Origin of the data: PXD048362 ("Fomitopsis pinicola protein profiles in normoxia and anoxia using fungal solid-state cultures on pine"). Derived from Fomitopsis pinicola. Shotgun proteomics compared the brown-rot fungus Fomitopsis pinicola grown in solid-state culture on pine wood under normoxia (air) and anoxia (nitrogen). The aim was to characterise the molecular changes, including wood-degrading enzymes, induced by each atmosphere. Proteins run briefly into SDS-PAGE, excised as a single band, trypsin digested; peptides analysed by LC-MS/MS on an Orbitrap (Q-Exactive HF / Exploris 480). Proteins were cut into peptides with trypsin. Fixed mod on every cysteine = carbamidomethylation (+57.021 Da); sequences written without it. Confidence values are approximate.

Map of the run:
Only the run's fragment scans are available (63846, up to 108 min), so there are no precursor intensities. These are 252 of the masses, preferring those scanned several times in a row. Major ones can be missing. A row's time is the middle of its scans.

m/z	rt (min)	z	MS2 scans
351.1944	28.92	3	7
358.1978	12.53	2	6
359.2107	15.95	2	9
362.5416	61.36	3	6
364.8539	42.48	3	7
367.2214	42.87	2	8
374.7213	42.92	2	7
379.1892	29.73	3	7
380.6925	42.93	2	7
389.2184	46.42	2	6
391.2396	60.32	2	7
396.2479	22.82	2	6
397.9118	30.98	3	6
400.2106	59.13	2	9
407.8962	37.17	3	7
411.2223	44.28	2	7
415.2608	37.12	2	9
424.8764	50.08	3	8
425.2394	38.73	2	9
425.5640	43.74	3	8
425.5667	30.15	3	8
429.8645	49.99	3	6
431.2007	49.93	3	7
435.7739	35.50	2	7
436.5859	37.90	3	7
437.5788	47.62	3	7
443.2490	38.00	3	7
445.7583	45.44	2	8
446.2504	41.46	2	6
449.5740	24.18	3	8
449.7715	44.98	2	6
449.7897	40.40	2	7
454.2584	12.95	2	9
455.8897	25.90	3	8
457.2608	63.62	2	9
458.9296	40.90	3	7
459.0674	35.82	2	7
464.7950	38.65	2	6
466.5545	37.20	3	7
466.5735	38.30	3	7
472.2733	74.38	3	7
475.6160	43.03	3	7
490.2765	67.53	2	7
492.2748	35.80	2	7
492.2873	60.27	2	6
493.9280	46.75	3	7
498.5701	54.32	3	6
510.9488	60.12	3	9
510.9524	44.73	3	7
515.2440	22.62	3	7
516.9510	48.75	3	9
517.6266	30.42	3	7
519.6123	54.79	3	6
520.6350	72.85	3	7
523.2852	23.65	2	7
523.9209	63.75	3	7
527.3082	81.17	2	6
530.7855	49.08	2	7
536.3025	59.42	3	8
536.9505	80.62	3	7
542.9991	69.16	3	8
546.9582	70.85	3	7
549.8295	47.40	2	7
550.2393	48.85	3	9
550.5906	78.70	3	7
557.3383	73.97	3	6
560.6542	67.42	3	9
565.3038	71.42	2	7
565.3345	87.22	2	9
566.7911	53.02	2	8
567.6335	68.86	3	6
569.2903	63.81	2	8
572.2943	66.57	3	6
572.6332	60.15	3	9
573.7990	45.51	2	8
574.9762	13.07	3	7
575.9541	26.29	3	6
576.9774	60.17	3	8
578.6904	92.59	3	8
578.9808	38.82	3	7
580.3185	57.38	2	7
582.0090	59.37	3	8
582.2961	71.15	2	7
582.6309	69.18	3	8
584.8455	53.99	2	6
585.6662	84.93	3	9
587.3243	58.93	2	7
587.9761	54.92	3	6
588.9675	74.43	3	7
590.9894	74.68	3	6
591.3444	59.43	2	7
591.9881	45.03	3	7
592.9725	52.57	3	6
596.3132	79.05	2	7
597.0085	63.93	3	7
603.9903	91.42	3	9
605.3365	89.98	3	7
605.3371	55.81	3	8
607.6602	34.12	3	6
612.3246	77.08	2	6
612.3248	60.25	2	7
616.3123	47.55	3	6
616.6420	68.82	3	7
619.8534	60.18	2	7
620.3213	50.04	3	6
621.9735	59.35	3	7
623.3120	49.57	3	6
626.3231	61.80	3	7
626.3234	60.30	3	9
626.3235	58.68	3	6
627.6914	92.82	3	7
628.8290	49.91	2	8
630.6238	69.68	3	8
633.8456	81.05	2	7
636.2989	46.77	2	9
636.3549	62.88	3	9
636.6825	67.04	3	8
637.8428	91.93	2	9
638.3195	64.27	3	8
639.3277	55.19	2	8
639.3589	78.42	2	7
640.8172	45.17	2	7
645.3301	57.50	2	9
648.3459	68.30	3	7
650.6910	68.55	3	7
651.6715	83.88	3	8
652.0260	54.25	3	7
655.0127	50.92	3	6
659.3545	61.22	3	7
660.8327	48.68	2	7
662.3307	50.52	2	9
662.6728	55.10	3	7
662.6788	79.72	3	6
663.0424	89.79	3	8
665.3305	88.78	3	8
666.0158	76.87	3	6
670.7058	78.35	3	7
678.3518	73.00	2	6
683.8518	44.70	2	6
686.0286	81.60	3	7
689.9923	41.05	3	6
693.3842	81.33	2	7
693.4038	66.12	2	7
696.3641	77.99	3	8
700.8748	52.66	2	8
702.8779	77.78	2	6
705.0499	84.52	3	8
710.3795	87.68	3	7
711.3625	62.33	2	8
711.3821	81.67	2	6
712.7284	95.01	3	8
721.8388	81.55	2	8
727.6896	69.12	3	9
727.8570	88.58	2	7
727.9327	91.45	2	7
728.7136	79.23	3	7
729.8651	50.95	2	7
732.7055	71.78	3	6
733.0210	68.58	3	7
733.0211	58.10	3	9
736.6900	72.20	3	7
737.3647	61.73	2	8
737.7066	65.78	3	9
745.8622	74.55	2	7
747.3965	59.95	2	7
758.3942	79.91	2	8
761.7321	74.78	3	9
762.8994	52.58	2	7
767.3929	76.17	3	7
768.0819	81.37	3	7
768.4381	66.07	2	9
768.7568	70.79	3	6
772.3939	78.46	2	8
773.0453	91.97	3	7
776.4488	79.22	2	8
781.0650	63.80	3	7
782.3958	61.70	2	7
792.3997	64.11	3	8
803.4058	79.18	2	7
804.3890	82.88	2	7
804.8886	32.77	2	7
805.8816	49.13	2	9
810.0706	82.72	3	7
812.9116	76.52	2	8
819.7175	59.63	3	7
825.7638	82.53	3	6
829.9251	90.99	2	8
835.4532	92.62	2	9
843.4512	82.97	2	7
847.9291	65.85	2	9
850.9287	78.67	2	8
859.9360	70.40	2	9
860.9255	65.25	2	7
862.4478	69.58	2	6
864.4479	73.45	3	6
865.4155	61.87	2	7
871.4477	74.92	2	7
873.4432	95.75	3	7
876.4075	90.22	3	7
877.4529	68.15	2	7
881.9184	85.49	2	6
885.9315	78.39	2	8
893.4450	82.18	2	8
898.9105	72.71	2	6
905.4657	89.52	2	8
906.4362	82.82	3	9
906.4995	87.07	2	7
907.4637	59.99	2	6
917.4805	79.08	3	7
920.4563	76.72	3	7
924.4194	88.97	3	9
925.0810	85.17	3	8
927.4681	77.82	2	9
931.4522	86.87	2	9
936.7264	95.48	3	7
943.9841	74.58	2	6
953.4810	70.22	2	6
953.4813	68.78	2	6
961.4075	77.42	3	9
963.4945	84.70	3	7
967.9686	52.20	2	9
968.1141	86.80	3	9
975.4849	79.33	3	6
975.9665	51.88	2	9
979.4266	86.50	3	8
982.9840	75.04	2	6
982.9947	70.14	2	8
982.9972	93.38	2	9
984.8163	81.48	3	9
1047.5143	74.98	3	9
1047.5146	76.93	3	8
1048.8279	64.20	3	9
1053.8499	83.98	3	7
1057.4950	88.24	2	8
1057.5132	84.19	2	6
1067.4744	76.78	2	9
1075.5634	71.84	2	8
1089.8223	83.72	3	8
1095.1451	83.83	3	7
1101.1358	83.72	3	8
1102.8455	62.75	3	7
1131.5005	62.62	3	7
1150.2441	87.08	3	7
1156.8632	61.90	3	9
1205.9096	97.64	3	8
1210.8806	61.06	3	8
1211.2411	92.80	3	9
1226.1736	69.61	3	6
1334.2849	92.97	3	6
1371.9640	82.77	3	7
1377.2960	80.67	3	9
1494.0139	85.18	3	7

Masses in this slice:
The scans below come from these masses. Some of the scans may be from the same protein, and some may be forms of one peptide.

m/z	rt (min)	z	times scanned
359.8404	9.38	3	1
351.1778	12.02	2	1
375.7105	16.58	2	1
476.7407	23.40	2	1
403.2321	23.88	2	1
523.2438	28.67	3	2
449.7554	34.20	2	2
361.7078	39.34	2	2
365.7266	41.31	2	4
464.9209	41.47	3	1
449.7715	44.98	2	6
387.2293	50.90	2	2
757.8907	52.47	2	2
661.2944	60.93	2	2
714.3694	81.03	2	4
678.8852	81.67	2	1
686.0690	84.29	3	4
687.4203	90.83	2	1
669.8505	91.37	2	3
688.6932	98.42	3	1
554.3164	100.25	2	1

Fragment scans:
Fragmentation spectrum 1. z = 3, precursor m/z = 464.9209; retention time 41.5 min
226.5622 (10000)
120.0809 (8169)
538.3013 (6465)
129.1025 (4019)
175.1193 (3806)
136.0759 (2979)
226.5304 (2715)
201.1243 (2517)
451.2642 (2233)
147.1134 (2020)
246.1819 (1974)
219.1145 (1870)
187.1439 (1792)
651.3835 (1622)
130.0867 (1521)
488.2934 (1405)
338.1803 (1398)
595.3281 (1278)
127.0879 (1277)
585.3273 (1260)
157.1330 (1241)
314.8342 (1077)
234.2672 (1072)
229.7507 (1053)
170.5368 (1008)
Peaks accounted for:
m/z 175.1193: y1 +R
m/z 338.1803: y2 +Y
m/z 451.2642: y3 +L
m/z 538.3013: y4 +S
m/z 651.3835: y5 +L
m/z 595.3281: b5-H2O
m/z 136.0759: imm. Y
Proposed peptide: EKLQNELSLYR
Probability correct: 0.95
Other possibilities: -

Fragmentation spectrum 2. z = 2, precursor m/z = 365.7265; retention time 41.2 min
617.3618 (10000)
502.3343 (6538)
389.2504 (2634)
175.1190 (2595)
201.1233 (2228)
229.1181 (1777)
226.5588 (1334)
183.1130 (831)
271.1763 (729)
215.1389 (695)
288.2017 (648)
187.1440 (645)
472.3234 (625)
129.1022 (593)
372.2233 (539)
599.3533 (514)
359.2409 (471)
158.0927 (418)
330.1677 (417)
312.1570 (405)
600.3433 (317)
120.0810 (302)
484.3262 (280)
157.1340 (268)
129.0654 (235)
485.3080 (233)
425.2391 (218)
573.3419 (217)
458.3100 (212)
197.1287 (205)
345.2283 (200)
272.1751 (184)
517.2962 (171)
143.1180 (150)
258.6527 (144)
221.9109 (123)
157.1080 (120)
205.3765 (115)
Peaks accounted for: no assignments
Proposed peptide: unidentified

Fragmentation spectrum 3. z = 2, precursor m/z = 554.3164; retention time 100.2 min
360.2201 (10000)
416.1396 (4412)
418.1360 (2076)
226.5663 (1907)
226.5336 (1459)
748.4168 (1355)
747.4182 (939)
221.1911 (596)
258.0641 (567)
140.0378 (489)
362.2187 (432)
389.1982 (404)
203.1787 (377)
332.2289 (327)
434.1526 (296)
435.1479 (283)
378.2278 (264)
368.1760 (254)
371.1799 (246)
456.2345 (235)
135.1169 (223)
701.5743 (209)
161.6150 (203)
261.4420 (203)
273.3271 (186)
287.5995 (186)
Peaks accounted for: no assignments
Proposed peptide: no reliable match

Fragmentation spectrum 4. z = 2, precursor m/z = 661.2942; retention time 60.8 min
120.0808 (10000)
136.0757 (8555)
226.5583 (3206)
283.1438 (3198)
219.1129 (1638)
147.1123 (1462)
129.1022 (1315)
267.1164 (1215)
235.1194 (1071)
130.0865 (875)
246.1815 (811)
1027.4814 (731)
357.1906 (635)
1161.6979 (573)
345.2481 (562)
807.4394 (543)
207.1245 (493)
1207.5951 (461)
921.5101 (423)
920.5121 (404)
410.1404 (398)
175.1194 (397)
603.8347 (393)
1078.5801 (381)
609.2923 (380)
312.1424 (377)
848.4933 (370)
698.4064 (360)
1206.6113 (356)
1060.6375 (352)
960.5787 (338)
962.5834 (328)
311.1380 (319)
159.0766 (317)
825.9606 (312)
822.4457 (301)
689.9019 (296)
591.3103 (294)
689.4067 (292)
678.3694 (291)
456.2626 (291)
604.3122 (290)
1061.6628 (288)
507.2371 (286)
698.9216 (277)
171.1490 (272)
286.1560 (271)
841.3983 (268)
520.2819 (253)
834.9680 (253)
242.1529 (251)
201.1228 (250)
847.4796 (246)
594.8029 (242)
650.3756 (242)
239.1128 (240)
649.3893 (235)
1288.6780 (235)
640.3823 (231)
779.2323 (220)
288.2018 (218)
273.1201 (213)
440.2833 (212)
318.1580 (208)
Peaks accounted for:
m/z 147.1123: y1 +K
m/z 520.2819: y4 +MEL
m/z 591.3103: y5 +A
m/z 841.3983: y7 +YS
m/z 1027.4814: y9 +DA
m/z 410.1404: b3 +YMD
m/z 129.1022: y1-H2O
m/z 130.0865: y1-NH3
m/z 267.1164: a2
m/z 136.0757: imm. Y
Proposed peptide: YMDAYSAMELK
Probability correct: 0.99
Other possibilities: -

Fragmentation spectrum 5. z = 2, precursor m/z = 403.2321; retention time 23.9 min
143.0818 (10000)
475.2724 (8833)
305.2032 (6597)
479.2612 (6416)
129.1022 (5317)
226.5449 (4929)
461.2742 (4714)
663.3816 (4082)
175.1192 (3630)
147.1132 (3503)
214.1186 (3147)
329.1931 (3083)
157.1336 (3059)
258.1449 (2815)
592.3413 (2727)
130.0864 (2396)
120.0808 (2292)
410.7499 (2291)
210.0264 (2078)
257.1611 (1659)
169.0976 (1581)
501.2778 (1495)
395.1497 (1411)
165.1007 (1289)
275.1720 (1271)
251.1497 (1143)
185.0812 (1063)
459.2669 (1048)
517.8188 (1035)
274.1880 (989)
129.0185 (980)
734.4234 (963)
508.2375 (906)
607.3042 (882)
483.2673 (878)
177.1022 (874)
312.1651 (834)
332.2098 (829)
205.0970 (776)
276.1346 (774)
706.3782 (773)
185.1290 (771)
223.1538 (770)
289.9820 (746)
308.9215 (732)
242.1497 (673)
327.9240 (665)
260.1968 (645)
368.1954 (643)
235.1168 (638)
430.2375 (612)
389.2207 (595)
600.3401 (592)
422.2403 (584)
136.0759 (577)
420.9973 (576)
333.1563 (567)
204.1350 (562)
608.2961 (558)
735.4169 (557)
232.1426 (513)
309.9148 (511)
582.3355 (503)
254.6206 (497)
Peaks accounted for:
m/z 147.1132: y1 +K
m/z 275.1720: y2 +Q
m/z 422.2403: y3 +F
m/z 479.2612: y4 +G
m/z 592.3413: y5 +I
m/z 663.3816: y6 +A
m/z 734.4234: y7 +A
m/z 143.0818: b2 +AA
m/z 214.1186: b3 +A
m/z 129.1022: y1-H2O
m/z 130.0864: y1-NH3
m/z 257.1611: y2-H2O
m/z 258.1449: y2-NH3
m/z 242.1497: int(AIG)
m/z 333.1563: int(GFQ)
m/z 389.2207: int(AIGF)
m/z 120.0808: imm. F
Proposed peptide: AAAIGFQK
Probability correct: 0.99
Other possibilities: -
Likely also present: CPHIVVATPGR/3 at m/z 402.89, with y1 175.1192, y2 232.1426, y3 329.1931, b3 395.1497, y5 501.2778, b4 508.2375, b5 607.3042

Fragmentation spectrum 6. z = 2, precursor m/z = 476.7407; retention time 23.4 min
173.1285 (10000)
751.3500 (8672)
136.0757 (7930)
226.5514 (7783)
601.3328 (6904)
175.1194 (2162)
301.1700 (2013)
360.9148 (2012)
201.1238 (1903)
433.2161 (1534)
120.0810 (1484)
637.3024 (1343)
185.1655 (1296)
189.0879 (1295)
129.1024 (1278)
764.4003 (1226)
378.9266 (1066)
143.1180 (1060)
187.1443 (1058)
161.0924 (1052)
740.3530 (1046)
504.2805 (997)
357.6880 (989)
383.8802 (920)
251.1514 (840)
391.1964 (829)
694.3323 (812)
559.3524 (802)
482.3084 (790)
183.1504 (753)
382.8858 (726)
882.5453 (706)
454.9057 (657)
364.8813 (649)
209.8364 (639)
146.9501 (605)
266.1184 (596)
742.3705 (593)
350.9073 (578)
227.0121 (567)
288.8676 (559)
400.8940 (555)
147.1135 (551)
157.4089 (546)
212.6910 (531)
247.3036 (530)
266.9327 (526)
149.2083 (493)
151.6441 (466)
Peaks accounted for:
m/z 175.1194: y1 +R
m/z 391.1964: y3 +SE
m/z 504.2805: y4 +L
m/z 601.3328: y5 +P
m/z 301.1700: y5²⁺
m/z 764.4003: y6 +Y
m/z 189.0879: b2 +TS
m/z 161.0924: a2
m/z 136.0757: imm. Y
Proposed peptide: TSYPLSER
Probability correct: 0.99
Other possibilities: -

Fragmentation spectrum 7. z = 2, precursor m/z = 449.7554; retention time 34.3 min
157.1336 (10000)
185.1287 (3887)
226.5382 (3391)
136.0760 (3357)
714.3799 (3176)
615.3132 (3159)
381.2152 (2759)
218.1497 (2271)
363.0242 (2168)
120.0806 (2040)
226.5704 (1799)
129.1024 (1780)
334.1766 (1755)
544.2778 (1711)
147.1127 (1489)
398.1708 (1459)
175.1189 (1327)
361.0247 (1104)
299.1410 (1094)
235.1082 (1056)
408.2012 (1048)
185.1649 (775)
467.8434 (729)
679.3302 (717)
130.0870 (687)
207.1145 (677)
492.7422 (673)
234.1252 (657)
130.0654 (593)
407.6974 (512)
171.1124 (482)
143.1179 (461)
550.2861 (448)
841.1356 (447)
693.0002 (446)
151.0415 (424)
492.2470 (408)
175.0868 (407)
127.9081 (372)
Peaks accounted for:
m/z 147.1127: y1 +K
m/z 218.1497: y2 +A
m/z 381.2152: y3 +Y
m/z 544.2778: y4 +Y
m/z 615.3132: y5 +A
m/z 714.3799: y6 +V
m/z 185.1287: b2 +AL
m/z 129.1024: y1-H2O
m/z 130.0870: y1-NH3
m/z 157.1336: a2
m/z 143.1179: int(VA-CO)
m/z 171.1124: int(VA)
m/z 207.1145: int(AY-CO)
m/z 235.1082: int(AY)
m/z 334.1766: int(VAY)
m/z 398.1708: int(AYY)
m/z 136.0760: imm. Y
Proposed peptide: ALVAYYAK
Probability correct: 0.99
Other possibilities: -

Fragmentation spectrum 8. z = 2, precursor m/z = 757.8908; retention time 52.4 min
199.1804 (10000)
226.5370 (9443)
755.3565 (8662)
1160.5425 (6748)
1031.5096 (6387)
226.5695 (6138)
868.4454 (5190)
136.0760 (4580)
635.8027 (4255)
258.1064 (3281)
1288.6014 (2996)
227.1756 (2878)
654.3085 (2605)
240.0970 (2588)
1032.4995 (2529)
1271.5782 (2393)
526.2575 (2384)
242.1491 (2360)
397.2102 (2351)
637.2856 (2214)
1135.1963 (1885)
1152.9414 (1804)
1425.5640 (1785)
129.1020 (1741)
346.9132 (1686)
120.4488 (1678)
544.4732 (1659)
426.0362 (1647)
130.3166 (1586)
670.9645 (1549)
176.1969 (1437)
Peaks accounted for:
m/z 397.2102: y3 +SYK
m/z 526.2575: y4 +E
m/z 654.3085: y5 +Q
m/z 755.3565: y6 +T
m/z 868.4454: y7 +I
m/z 1031.5096: y8 +Y
m/z 1160.5425: y9 +E
m/z 1288.6014: y10 +Q
m/z 227.1756: b2 +IL
m/z 129.1020: y1-H2O
m/z 637.2856: y5-NH3
m/z 1271.5782: y10-NH3
m/z 635.8027: y10-H2O²⁺
m/z 199.1804: a2
m/z 240.0970: int(QE-H2O)
m/z 242.1491: int(LQ)
m/z 258.1064: int(QE)
m/z 136.0760: imm. Y
Proposed peptide: ILQEYITQESYK
Probability correct: 0.99
Other possibilities: -

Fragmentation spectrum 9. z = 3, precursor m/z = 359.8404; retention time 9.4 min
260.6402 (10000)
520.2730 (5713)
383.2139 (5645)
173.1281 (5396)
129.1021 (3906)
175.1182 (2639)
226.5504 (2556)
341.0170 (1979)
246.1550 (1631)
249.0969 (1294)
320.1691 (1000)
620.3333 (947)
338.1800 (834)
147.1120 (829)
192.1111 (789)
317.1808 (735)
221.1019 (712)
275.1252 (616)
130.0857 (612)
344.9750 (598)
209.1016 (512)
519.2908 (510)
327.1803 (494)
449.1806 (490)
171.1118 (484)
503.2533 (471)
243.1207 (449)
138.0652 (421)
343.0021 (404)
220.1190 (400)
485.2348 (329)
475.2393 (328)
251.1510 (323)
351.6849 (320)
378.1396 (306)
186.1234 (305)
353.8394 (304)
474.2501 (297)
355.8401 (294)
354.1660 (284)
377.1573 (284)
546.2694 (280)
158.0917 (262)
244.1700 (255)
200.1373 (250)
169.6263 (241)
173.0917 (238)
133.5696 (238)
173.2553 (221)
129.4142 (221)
Peaks accounted for: no assignments
Proposed peptide: no confident match

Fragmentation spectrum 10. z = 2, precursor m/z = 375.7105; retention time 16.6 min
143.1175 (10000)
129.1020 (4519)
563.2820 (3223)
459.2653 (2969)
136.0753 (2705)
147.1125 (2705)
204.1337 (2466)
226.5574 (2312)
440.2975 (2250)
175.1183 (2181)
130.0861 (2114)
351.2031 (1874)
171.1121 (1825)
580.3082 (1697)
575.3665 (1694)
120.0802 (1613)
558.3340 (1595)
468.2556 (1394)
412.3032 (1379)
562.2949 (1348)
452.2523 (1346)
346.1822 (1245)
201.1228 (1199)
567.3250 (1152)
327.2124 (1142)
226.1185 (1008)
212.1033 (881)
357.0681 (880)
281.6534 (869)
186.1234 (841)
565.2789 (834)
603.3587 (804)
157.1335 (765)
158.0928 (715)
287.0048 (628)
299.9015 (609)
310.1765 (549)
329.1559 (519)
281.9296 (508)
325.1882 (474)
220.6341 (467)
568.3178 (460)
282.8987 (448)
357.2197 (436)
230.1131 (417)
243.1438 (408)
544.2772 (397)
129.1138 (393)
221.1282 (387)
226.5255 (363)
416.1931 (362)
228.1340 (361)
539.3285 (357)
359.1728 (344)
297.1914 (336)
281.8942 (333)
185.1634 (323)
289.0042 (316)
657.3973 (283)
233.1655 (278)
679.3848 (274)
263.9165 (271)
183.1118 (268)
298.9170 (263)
Peaks accounted for:
m/z 147.1125: y1 +K
m/z 204.1337: y2 +G
m/z 351.2031: y3 +F
m/z 452.2523: y4 +T
m/z 580.3082: y5 +Q
m/z 679.3848: y6 +V
m/z 171.1121: b2 +AV
m/z 129.1020: y1-H2O
m/z 130.0861: y1-NH3
m/z 186.1234: y2-H2O
m/z 562.2949: y5-H2O
m/z 563.2820: y5-NH3
m/z 281.6534: y5-H2O²⁺
m/z 143.1175: a2
m/z 212.1033: int(QT-H2O)
m/z 228.1340: int(VQ)
m/z 230.1131: int(QT)
m/z 120.0802: imm. F
Proposed peptide: AVQTFGK
Probability correct: 0.99
Other possibilities: -

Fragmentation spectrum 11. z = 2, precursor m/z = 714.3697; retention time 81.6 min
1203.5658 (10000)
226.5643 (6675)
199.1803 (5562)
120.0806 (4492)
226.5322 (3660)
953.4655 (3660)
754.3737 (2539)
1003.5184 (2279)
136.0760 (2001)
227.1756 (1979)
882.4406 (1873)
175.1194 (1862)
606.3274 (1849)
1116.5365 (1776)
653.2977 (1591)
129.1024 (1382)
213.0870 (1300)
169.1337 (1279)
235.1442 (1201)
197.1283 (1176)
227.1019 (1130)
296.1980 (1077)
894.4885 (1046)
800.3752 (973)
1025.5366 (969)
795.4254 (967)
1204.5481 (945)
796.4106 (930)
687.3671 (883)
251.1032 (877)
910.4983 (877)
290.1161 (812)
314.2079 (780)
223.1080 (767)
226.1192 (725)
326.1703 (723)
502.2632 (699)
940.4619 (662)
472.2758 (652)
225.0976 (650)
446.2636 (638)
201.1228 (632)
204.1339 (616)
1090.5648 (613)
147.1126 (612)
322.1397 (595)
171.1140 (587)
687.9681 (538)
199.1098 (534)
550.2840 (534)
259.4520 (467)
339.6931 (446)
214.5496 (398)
Peaks accounted for: no assignments
Proposed peptide: none found

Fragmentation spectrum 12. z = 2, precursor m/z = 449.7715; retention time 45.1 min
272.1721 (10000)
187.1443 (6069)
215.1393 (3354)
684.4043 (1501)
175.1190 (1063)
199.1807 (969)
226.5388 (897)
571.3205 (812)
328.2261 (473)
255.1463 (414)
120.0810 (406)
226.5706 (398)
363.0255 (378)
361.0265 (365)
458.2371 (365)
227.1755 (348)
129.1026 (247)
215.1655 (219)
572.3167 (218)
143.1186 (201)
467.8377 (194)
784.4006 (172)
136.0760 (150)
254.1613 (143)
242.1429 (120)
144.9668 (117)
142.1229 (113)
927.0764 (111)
Peaks accounted for:
m/z 175.1190: y1 +R
m/z 272.1721: y2 +P
m/z 458.2371: y4 +AD
m/z 571.3205: y5 +I
m/z 684.4043: y6 +L
m/z 215.1393: b2 +TL
m/z 328.2261: b3 +L
m/z 254.1613: y2-H2O
m/z 255.1463: y2-NH3
m/z 187.1443: a2
m/z 199.1807: int(LL-CO)
m/z 227.1755: int(LL)
Proposed peptide: TLLIADPR
Probability correct: 0.99
Other possibilities: -

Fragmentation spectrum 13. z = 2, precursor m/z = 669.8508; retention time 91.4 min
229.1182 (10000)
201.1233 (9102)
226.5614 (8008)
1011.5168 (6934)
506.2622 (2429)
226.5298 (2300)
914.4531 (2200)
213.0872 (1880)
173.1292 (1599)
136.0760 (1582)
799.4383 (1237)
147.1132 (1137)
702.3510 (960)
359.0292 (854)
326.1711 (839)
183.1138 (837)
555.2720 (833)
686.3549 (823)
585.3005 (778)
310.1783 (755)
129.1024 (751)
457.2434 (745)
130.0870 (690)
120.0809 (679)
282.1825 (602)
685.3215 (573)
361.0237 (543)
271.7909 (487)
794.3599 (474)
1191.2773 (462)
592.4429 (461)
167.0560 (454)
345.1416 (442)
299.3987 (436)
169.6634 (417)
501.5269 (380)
Peaks accounted for:
m/z 147.1132: y1 +K
m/z 310.1783: y2 +Y
m/z 457.2434: y3 +F
m/z 585.3005: y4 +Q
m/z 686.3549: y5 +T
m/z 799.4383: y6 +L
m/z 914.4531: y7 +D
m/z 1011.5168: y8 +P
m/z 506.2622: y8²⁺
m/z 229.1182: b2 +DL
m/z 129.1024: y1-H2O
m/z 130.0870: y1-NH3
m/z 201.1233: a2
m/z 213.0872: int(PD)
m/z 326.1711: int(PDL)
m/z 702.3510: int(PDLTQF)
m/z 120.0809: imm. F
m/z 136.0760: imm. Y
Proposed peptide: DLVPDLTQFYK
Probability correct: 0.99
Other possibilities: -

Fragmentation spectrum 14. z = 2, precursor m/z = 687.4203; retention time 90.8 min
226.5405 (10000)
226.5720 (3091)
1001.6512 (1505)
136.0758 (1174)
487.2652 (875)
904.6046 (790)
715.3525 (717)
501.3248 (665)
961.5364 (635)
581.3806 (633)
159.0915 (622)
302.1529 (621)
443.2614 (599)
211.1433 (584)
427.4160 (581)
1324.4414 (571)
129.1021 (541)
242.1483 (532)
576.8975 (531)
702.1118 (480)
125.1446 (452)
Peaks accounted for:
m/z 581.3806: y5
m/z 904.6046: y8 +PLI
m/z 1001.6512: y9 +P
m/z 501.3248: y9²⁺
m/z 302.1529: b3 +MGL
Proposed peptide: MGLAPPLIPLVPR
Probability correct: 0.90
Other possibilities: -

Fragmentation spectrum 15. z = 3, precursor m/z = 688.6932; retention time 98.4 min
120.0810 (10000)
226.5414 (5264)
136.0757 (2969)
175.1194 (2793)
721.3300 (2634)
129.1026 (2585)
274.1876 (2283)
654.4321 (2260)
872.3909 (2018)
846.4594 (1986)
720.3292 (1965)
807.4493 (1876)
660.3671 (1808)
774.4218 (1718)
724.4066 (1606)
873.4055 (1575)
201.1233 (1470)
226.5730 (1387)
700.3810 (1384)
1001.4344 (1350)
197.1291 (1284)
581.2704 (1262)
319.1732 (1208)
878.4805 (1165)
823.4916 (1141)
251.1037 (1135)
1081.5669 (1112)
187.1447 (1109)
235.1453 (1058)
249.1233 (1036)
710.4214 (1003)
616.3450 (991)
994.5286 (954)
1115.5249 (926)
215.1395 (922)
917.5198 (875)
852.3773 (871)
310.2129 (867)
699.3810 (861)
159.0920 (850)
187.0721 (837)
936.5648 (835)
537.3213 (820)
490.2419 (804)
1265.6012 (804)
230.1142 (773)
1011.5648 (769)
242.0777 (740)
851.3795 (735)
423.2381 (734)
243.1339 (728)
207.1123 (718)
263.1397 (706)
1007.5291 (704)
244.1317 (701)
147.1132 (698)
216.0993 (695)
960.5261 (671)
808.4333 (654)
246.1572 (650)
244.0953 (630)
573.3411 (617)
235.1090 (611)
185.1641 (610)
Peaks accounted for:
m/z 175.1194: y1 +R
m/z 274.1876: y2 +V
m/z 573.3411: y5 +AID
m/z 660.3671: y6 +S
m/z 807.4493: y7 +F
m/z 878.4805: y8 +A
m/z 1007.5291: y9 +E
m/z 263.1397: b2 +VY
m/z 235.1453: a2
m/z 310.2129: int(PVL)
m/z 120.0810: imm. F
m/z 136.0757: imm. Y
Proposed peptide: VYEPVLVAGEEAFSAIDVR
Probability correct: 0.90
Other possibilities: -

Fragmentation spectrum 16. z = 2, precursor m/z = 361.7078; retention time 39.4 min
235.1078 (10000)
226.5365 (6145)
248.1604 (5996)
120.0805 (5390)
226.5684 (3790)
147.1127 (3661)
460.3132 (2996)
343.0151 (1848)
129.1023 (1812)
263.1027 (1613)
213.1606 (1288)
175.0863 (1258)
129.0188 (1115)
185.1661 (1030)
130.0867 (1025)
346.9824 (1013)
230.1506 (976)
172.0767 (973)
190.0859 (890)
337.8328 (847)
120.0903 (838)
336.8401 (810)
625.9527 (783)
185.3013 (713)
Peaks accounted for: no assignments
Proposed peptide: no confident match

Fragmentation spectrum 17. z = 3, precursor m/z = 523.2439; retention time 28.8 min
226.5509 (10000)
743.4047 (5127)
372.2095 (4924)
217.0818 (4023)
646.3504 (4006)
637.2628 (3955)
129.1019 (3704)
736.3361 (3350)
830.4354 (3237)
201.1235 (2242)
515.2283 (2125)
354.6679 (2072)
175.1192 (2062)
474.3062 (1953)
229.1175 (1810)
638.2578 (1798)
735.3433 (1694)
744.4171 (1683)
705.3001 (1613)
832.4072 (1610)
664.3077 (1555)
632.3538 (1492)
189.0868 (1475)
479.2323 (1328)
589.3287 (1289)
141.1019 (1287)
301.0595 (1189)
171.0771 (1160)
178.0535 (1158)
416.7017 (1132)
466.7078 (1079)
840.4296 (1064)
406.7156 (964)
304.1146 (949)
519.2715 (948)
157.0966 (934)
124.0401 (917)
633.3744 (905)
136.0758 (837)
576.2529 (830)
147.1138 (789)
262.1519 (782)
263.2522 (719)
Peaks accounted for:
m/z 175.1192: y1 +R
m/z 664.3077: y5
m/z 735.3433: y6 +A
m/z 832.4072: y7 +P
m/z 416.7017: y7²⁺
m/z 637.2628: b5
m/z 736.3361: b6 +V
m/z 576.2529: b10²⁺
m/z 515.2283: y9-NH3²⁺
m/z 136.0758: imm. Y
Proposed peptide: SYRDDVPASCIER
Probability correct: 0.99
Other possibilities: -
Likely also present: TDSPGDLVSR/2 at m/z 523.76, with b2 217.0818, y2 262.1519, b3 304.1146, y4 474.3062, y6 646.3504, y7 743.4047, y8 830.4354

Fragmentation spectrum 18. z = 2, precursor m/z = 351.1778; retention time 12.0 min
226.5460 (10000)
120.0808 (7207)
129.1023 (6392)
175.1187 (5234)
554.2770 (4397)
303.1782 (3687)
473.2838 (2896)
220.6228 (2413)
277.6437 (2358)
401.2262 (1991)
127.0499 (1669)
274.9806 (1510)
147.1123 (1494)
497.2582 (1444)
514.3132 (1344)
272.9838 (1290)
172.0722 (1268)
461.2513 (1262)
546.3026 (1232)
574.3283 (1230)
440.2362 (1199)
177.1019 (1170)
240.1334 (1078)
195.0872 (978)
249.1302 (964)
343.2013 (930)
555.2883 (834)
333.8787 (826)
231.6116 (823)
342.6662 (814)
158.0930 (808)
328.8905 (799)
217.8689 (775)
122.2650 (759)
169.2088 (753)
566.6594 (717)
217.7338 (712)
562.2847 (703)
Peaks accounted for:
m/z 175.1187: y1 +R
m/z 303.1782: y3 +GA
m/z 440.2362: y4 +H
m/z 220.6228: y4²⁺
m/z 497.2582: y5 +G
m/z 249.1302: y5²⁺
m/z 554.2770: y6 +G
m/z 277.6437: y6²⁺
m/z 158.0930: y1-NH3
m/z 177.1019: a2
m/z 342.6662: precursor-NH3²⁺
m/z 195.0872: int(GH)
m/z 120.0808: imm. F
Proposed peptide: FGGHGAR
Probability correct: 0.98
Other possibilities: -

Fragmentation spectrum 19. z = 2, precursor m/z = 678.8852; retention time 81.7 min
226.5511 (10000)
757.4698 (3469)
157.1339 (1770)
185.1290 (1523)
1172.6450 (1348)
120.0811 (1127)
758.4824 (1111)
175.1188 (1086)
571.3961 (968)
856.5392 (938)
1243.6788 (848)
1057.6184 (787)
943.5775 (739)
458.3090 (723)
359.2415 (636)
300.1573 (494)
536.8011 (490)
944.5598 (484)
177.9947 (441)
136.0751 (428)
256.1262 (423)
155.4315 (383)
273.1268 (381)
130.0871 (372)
Peaks accounted for:
m/z 175.1188: y1 +R
m/z 359.2415: y3 +IA
m/z 458.3090: y4 +V
m/z 571.3961: y5 +L
m/z 757.4698: y6 +W
m/z 856.5392: y7 +V
m/z 943.5775: y8 +S
m/z 1057.6184: y9 +N
m/z 1172.6450: y10 +D
m/z 1243.6788: y11 +A
m/z 185.1290: b2 +LA
m/z 300.1573: b3 +D
m/z 157.1339: a2
Proposed peptide: LADNSVWLVIAR
Probability correct: 0.99
Other possibilities: -

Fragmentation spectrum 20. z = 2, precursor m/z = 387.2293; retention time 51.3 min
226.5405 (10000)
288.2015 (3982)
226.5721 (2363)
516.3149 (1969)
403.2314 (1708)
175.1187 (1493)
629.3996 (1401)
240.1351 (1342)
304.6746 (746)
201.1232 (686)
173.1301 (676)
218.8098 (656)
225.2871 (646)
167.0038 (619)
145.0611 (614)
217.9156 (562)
Peaks accounted for:
m/z 175.1187: y1 +R
m/z 288.2015: y2 +L
m/z 403.2314: y3 +D
m/z 516.3149: y4 +L
m/z 629.3996: y5 +L
m/z 145.0611: b2 +GS
m/z 240.1351: b3-H2O
m/z 173.1301: int(SL-CO)
m/z 201.1232: int(SL)
Proposed peptide: GSLLDLR
Probability correct: 0.99
Other possibilities: -

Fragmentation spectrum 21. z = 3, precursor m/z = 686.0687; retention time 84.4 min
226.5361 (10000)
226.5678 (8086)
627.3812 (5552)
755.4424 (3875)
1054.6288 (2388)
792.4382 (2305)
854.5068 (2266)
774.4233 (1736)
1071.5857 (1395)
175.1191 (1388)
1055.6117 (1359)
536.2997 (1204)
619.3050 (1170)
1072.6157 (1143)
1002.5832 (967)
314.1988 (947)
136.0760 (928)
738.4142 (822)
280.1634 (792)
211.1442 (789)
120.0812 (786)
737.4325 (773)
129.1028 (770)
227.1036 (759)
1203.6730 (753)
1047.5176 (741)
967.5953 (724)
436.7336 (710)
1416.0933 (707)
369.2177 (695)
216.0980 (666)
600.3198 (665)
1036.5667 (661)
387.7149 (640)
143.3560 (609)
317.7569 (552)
Peaks accounted for:
m/z 175.1191: y1 +R
m/z 627.3812: y5
m/z 314.1988: y5²⁺
m/z 755.4424: y6 +Q
m/z 854.5068: y7 +V
m/z 967.5953: y8 +L
m/z 1054.6288: y9 +S
m/z 792.4382: b8
m/z 1002.5832: b10 +PI
m/z 737.4325: y6-H2O
m/z 738.4142: y6-NH3
m/z 369.2177: y6-H2O²⁺
m/z 774.4233: b8-H2O
m/z 387.7149: b8-H2O²⁺
m/z 436.7336: b9-NH3²⁺
m/z 536.2997: b11-H2O²⁺
m/z 211.1442: int(PI)
m/z 227.1036: int(PE)
Proposed peptide: GLIHLNGSPISLVQPEILR
Probability correct: 0.90
Other possibilities: -

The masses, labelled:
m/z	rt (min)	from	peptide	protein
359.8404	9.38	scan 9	unknown	-
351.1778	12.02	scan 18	FGGHGAR	Ribosomal protein S9 (S8FRK2)
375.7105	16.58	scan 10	AVQTFGK	Ribosomal protein S9 (S8FRK2)
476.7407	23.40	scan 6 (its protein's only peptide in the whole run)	TSYPLSER	Lysosomal dipeptide transporter MFSD1 (S8EGS7) (rests on one peptide)
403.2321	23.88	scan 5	AAAIGFQK	40S ribosomal protein S29A (A0A165P203)
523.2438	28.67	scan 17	SYRDDVPASCIER	Clathrin adaptor mu subunit (S8EU79)
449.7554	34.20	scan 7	ALVAYYAK	Ribosomal protein S9 (S8FRK2)
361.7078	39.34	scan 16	unknown	-
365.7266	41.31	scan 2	unknown	-
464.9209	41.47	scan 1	EKLQNELSLYR	Succinate dehydrogenase [ubiquinone] iron-sulfur subunit, mitochondrial (S8DUS9)
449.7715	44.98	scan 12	TLLIADPR	Ribosomal protein S9 (S8FRK2)
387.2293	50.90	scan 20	GSLLDLR	Multifunctional tryptophan biosynthesis protein (S8EKW2)
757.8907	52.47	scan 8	ILQEYITQESYK	Clathrin adaptor mu subunit (S8EU79)
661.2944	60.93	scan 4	YMDAYSAMELK	Ribosomal protein S9 (S8FRK2)
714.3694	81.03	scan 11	unknown	-
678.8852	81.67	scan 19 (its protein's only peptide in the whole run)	LADNSVWLVIAR	Cytochrome P450 (S8FTT2) (rests on one peptide)
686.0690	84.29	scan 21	GLIHLNGSPISLVQPEILR	Ribosomal protein S9 (S8FRK2)
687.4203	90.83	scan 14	MGLAPPLIPLVPR	Multifunctional tryptophan biosynthesis protein (S8EKW2)
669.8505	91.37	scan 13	DLVPDLTQFYK	Succinate dehydrogenase [ubiquinone] iron-sulfur subunit, mitochondrial (S8DUS9)
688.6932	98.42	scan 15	VYEPVLVAGEEAFSAIDVR	Ribosomal protein S9 (S8FRK2)
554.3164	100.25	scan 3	unknown	-

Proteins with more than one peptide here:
- Scans 1 and 13: 2 peptides of Succinate dehydrogenase [ubiquinone] iron-sulfur subunit, mitochondrial (FOMPIDRAFT_1133380, S8DUS9, Fomitopsis schrenkii). These scans cover residues 140-150 and 232-242 of its 273 residues.
- Scans 4, 7, 10, 12, 15, 18 and 21: 7 peptides of Ribosomal protein S9 (FOMPIDRAFT_1022053, S8FRK2, Fomitopsis schrenkii). These scans cover residues 7-13, 28-46, 49-67, 89-107, 116-123 and 130-136 of its 144 residues.
- Scans 8 and 17: 2 peptides of Clathrin adaptor mu subunit (FOMPIDRAFT_146632, S8EU79, Fomitopsis schrenkii). These scans cover residues 19-31 and 130-141 of its 437 residues.
- Scans 14 and 20: 2 peptides of Multifunctional tryptophan biosynthesis protein (FOMPIDRAFT_1045515, S8EKW2, Fomitopsis schrenkii). These scans cover residues 46-58 and 120-126 of its 290 residues.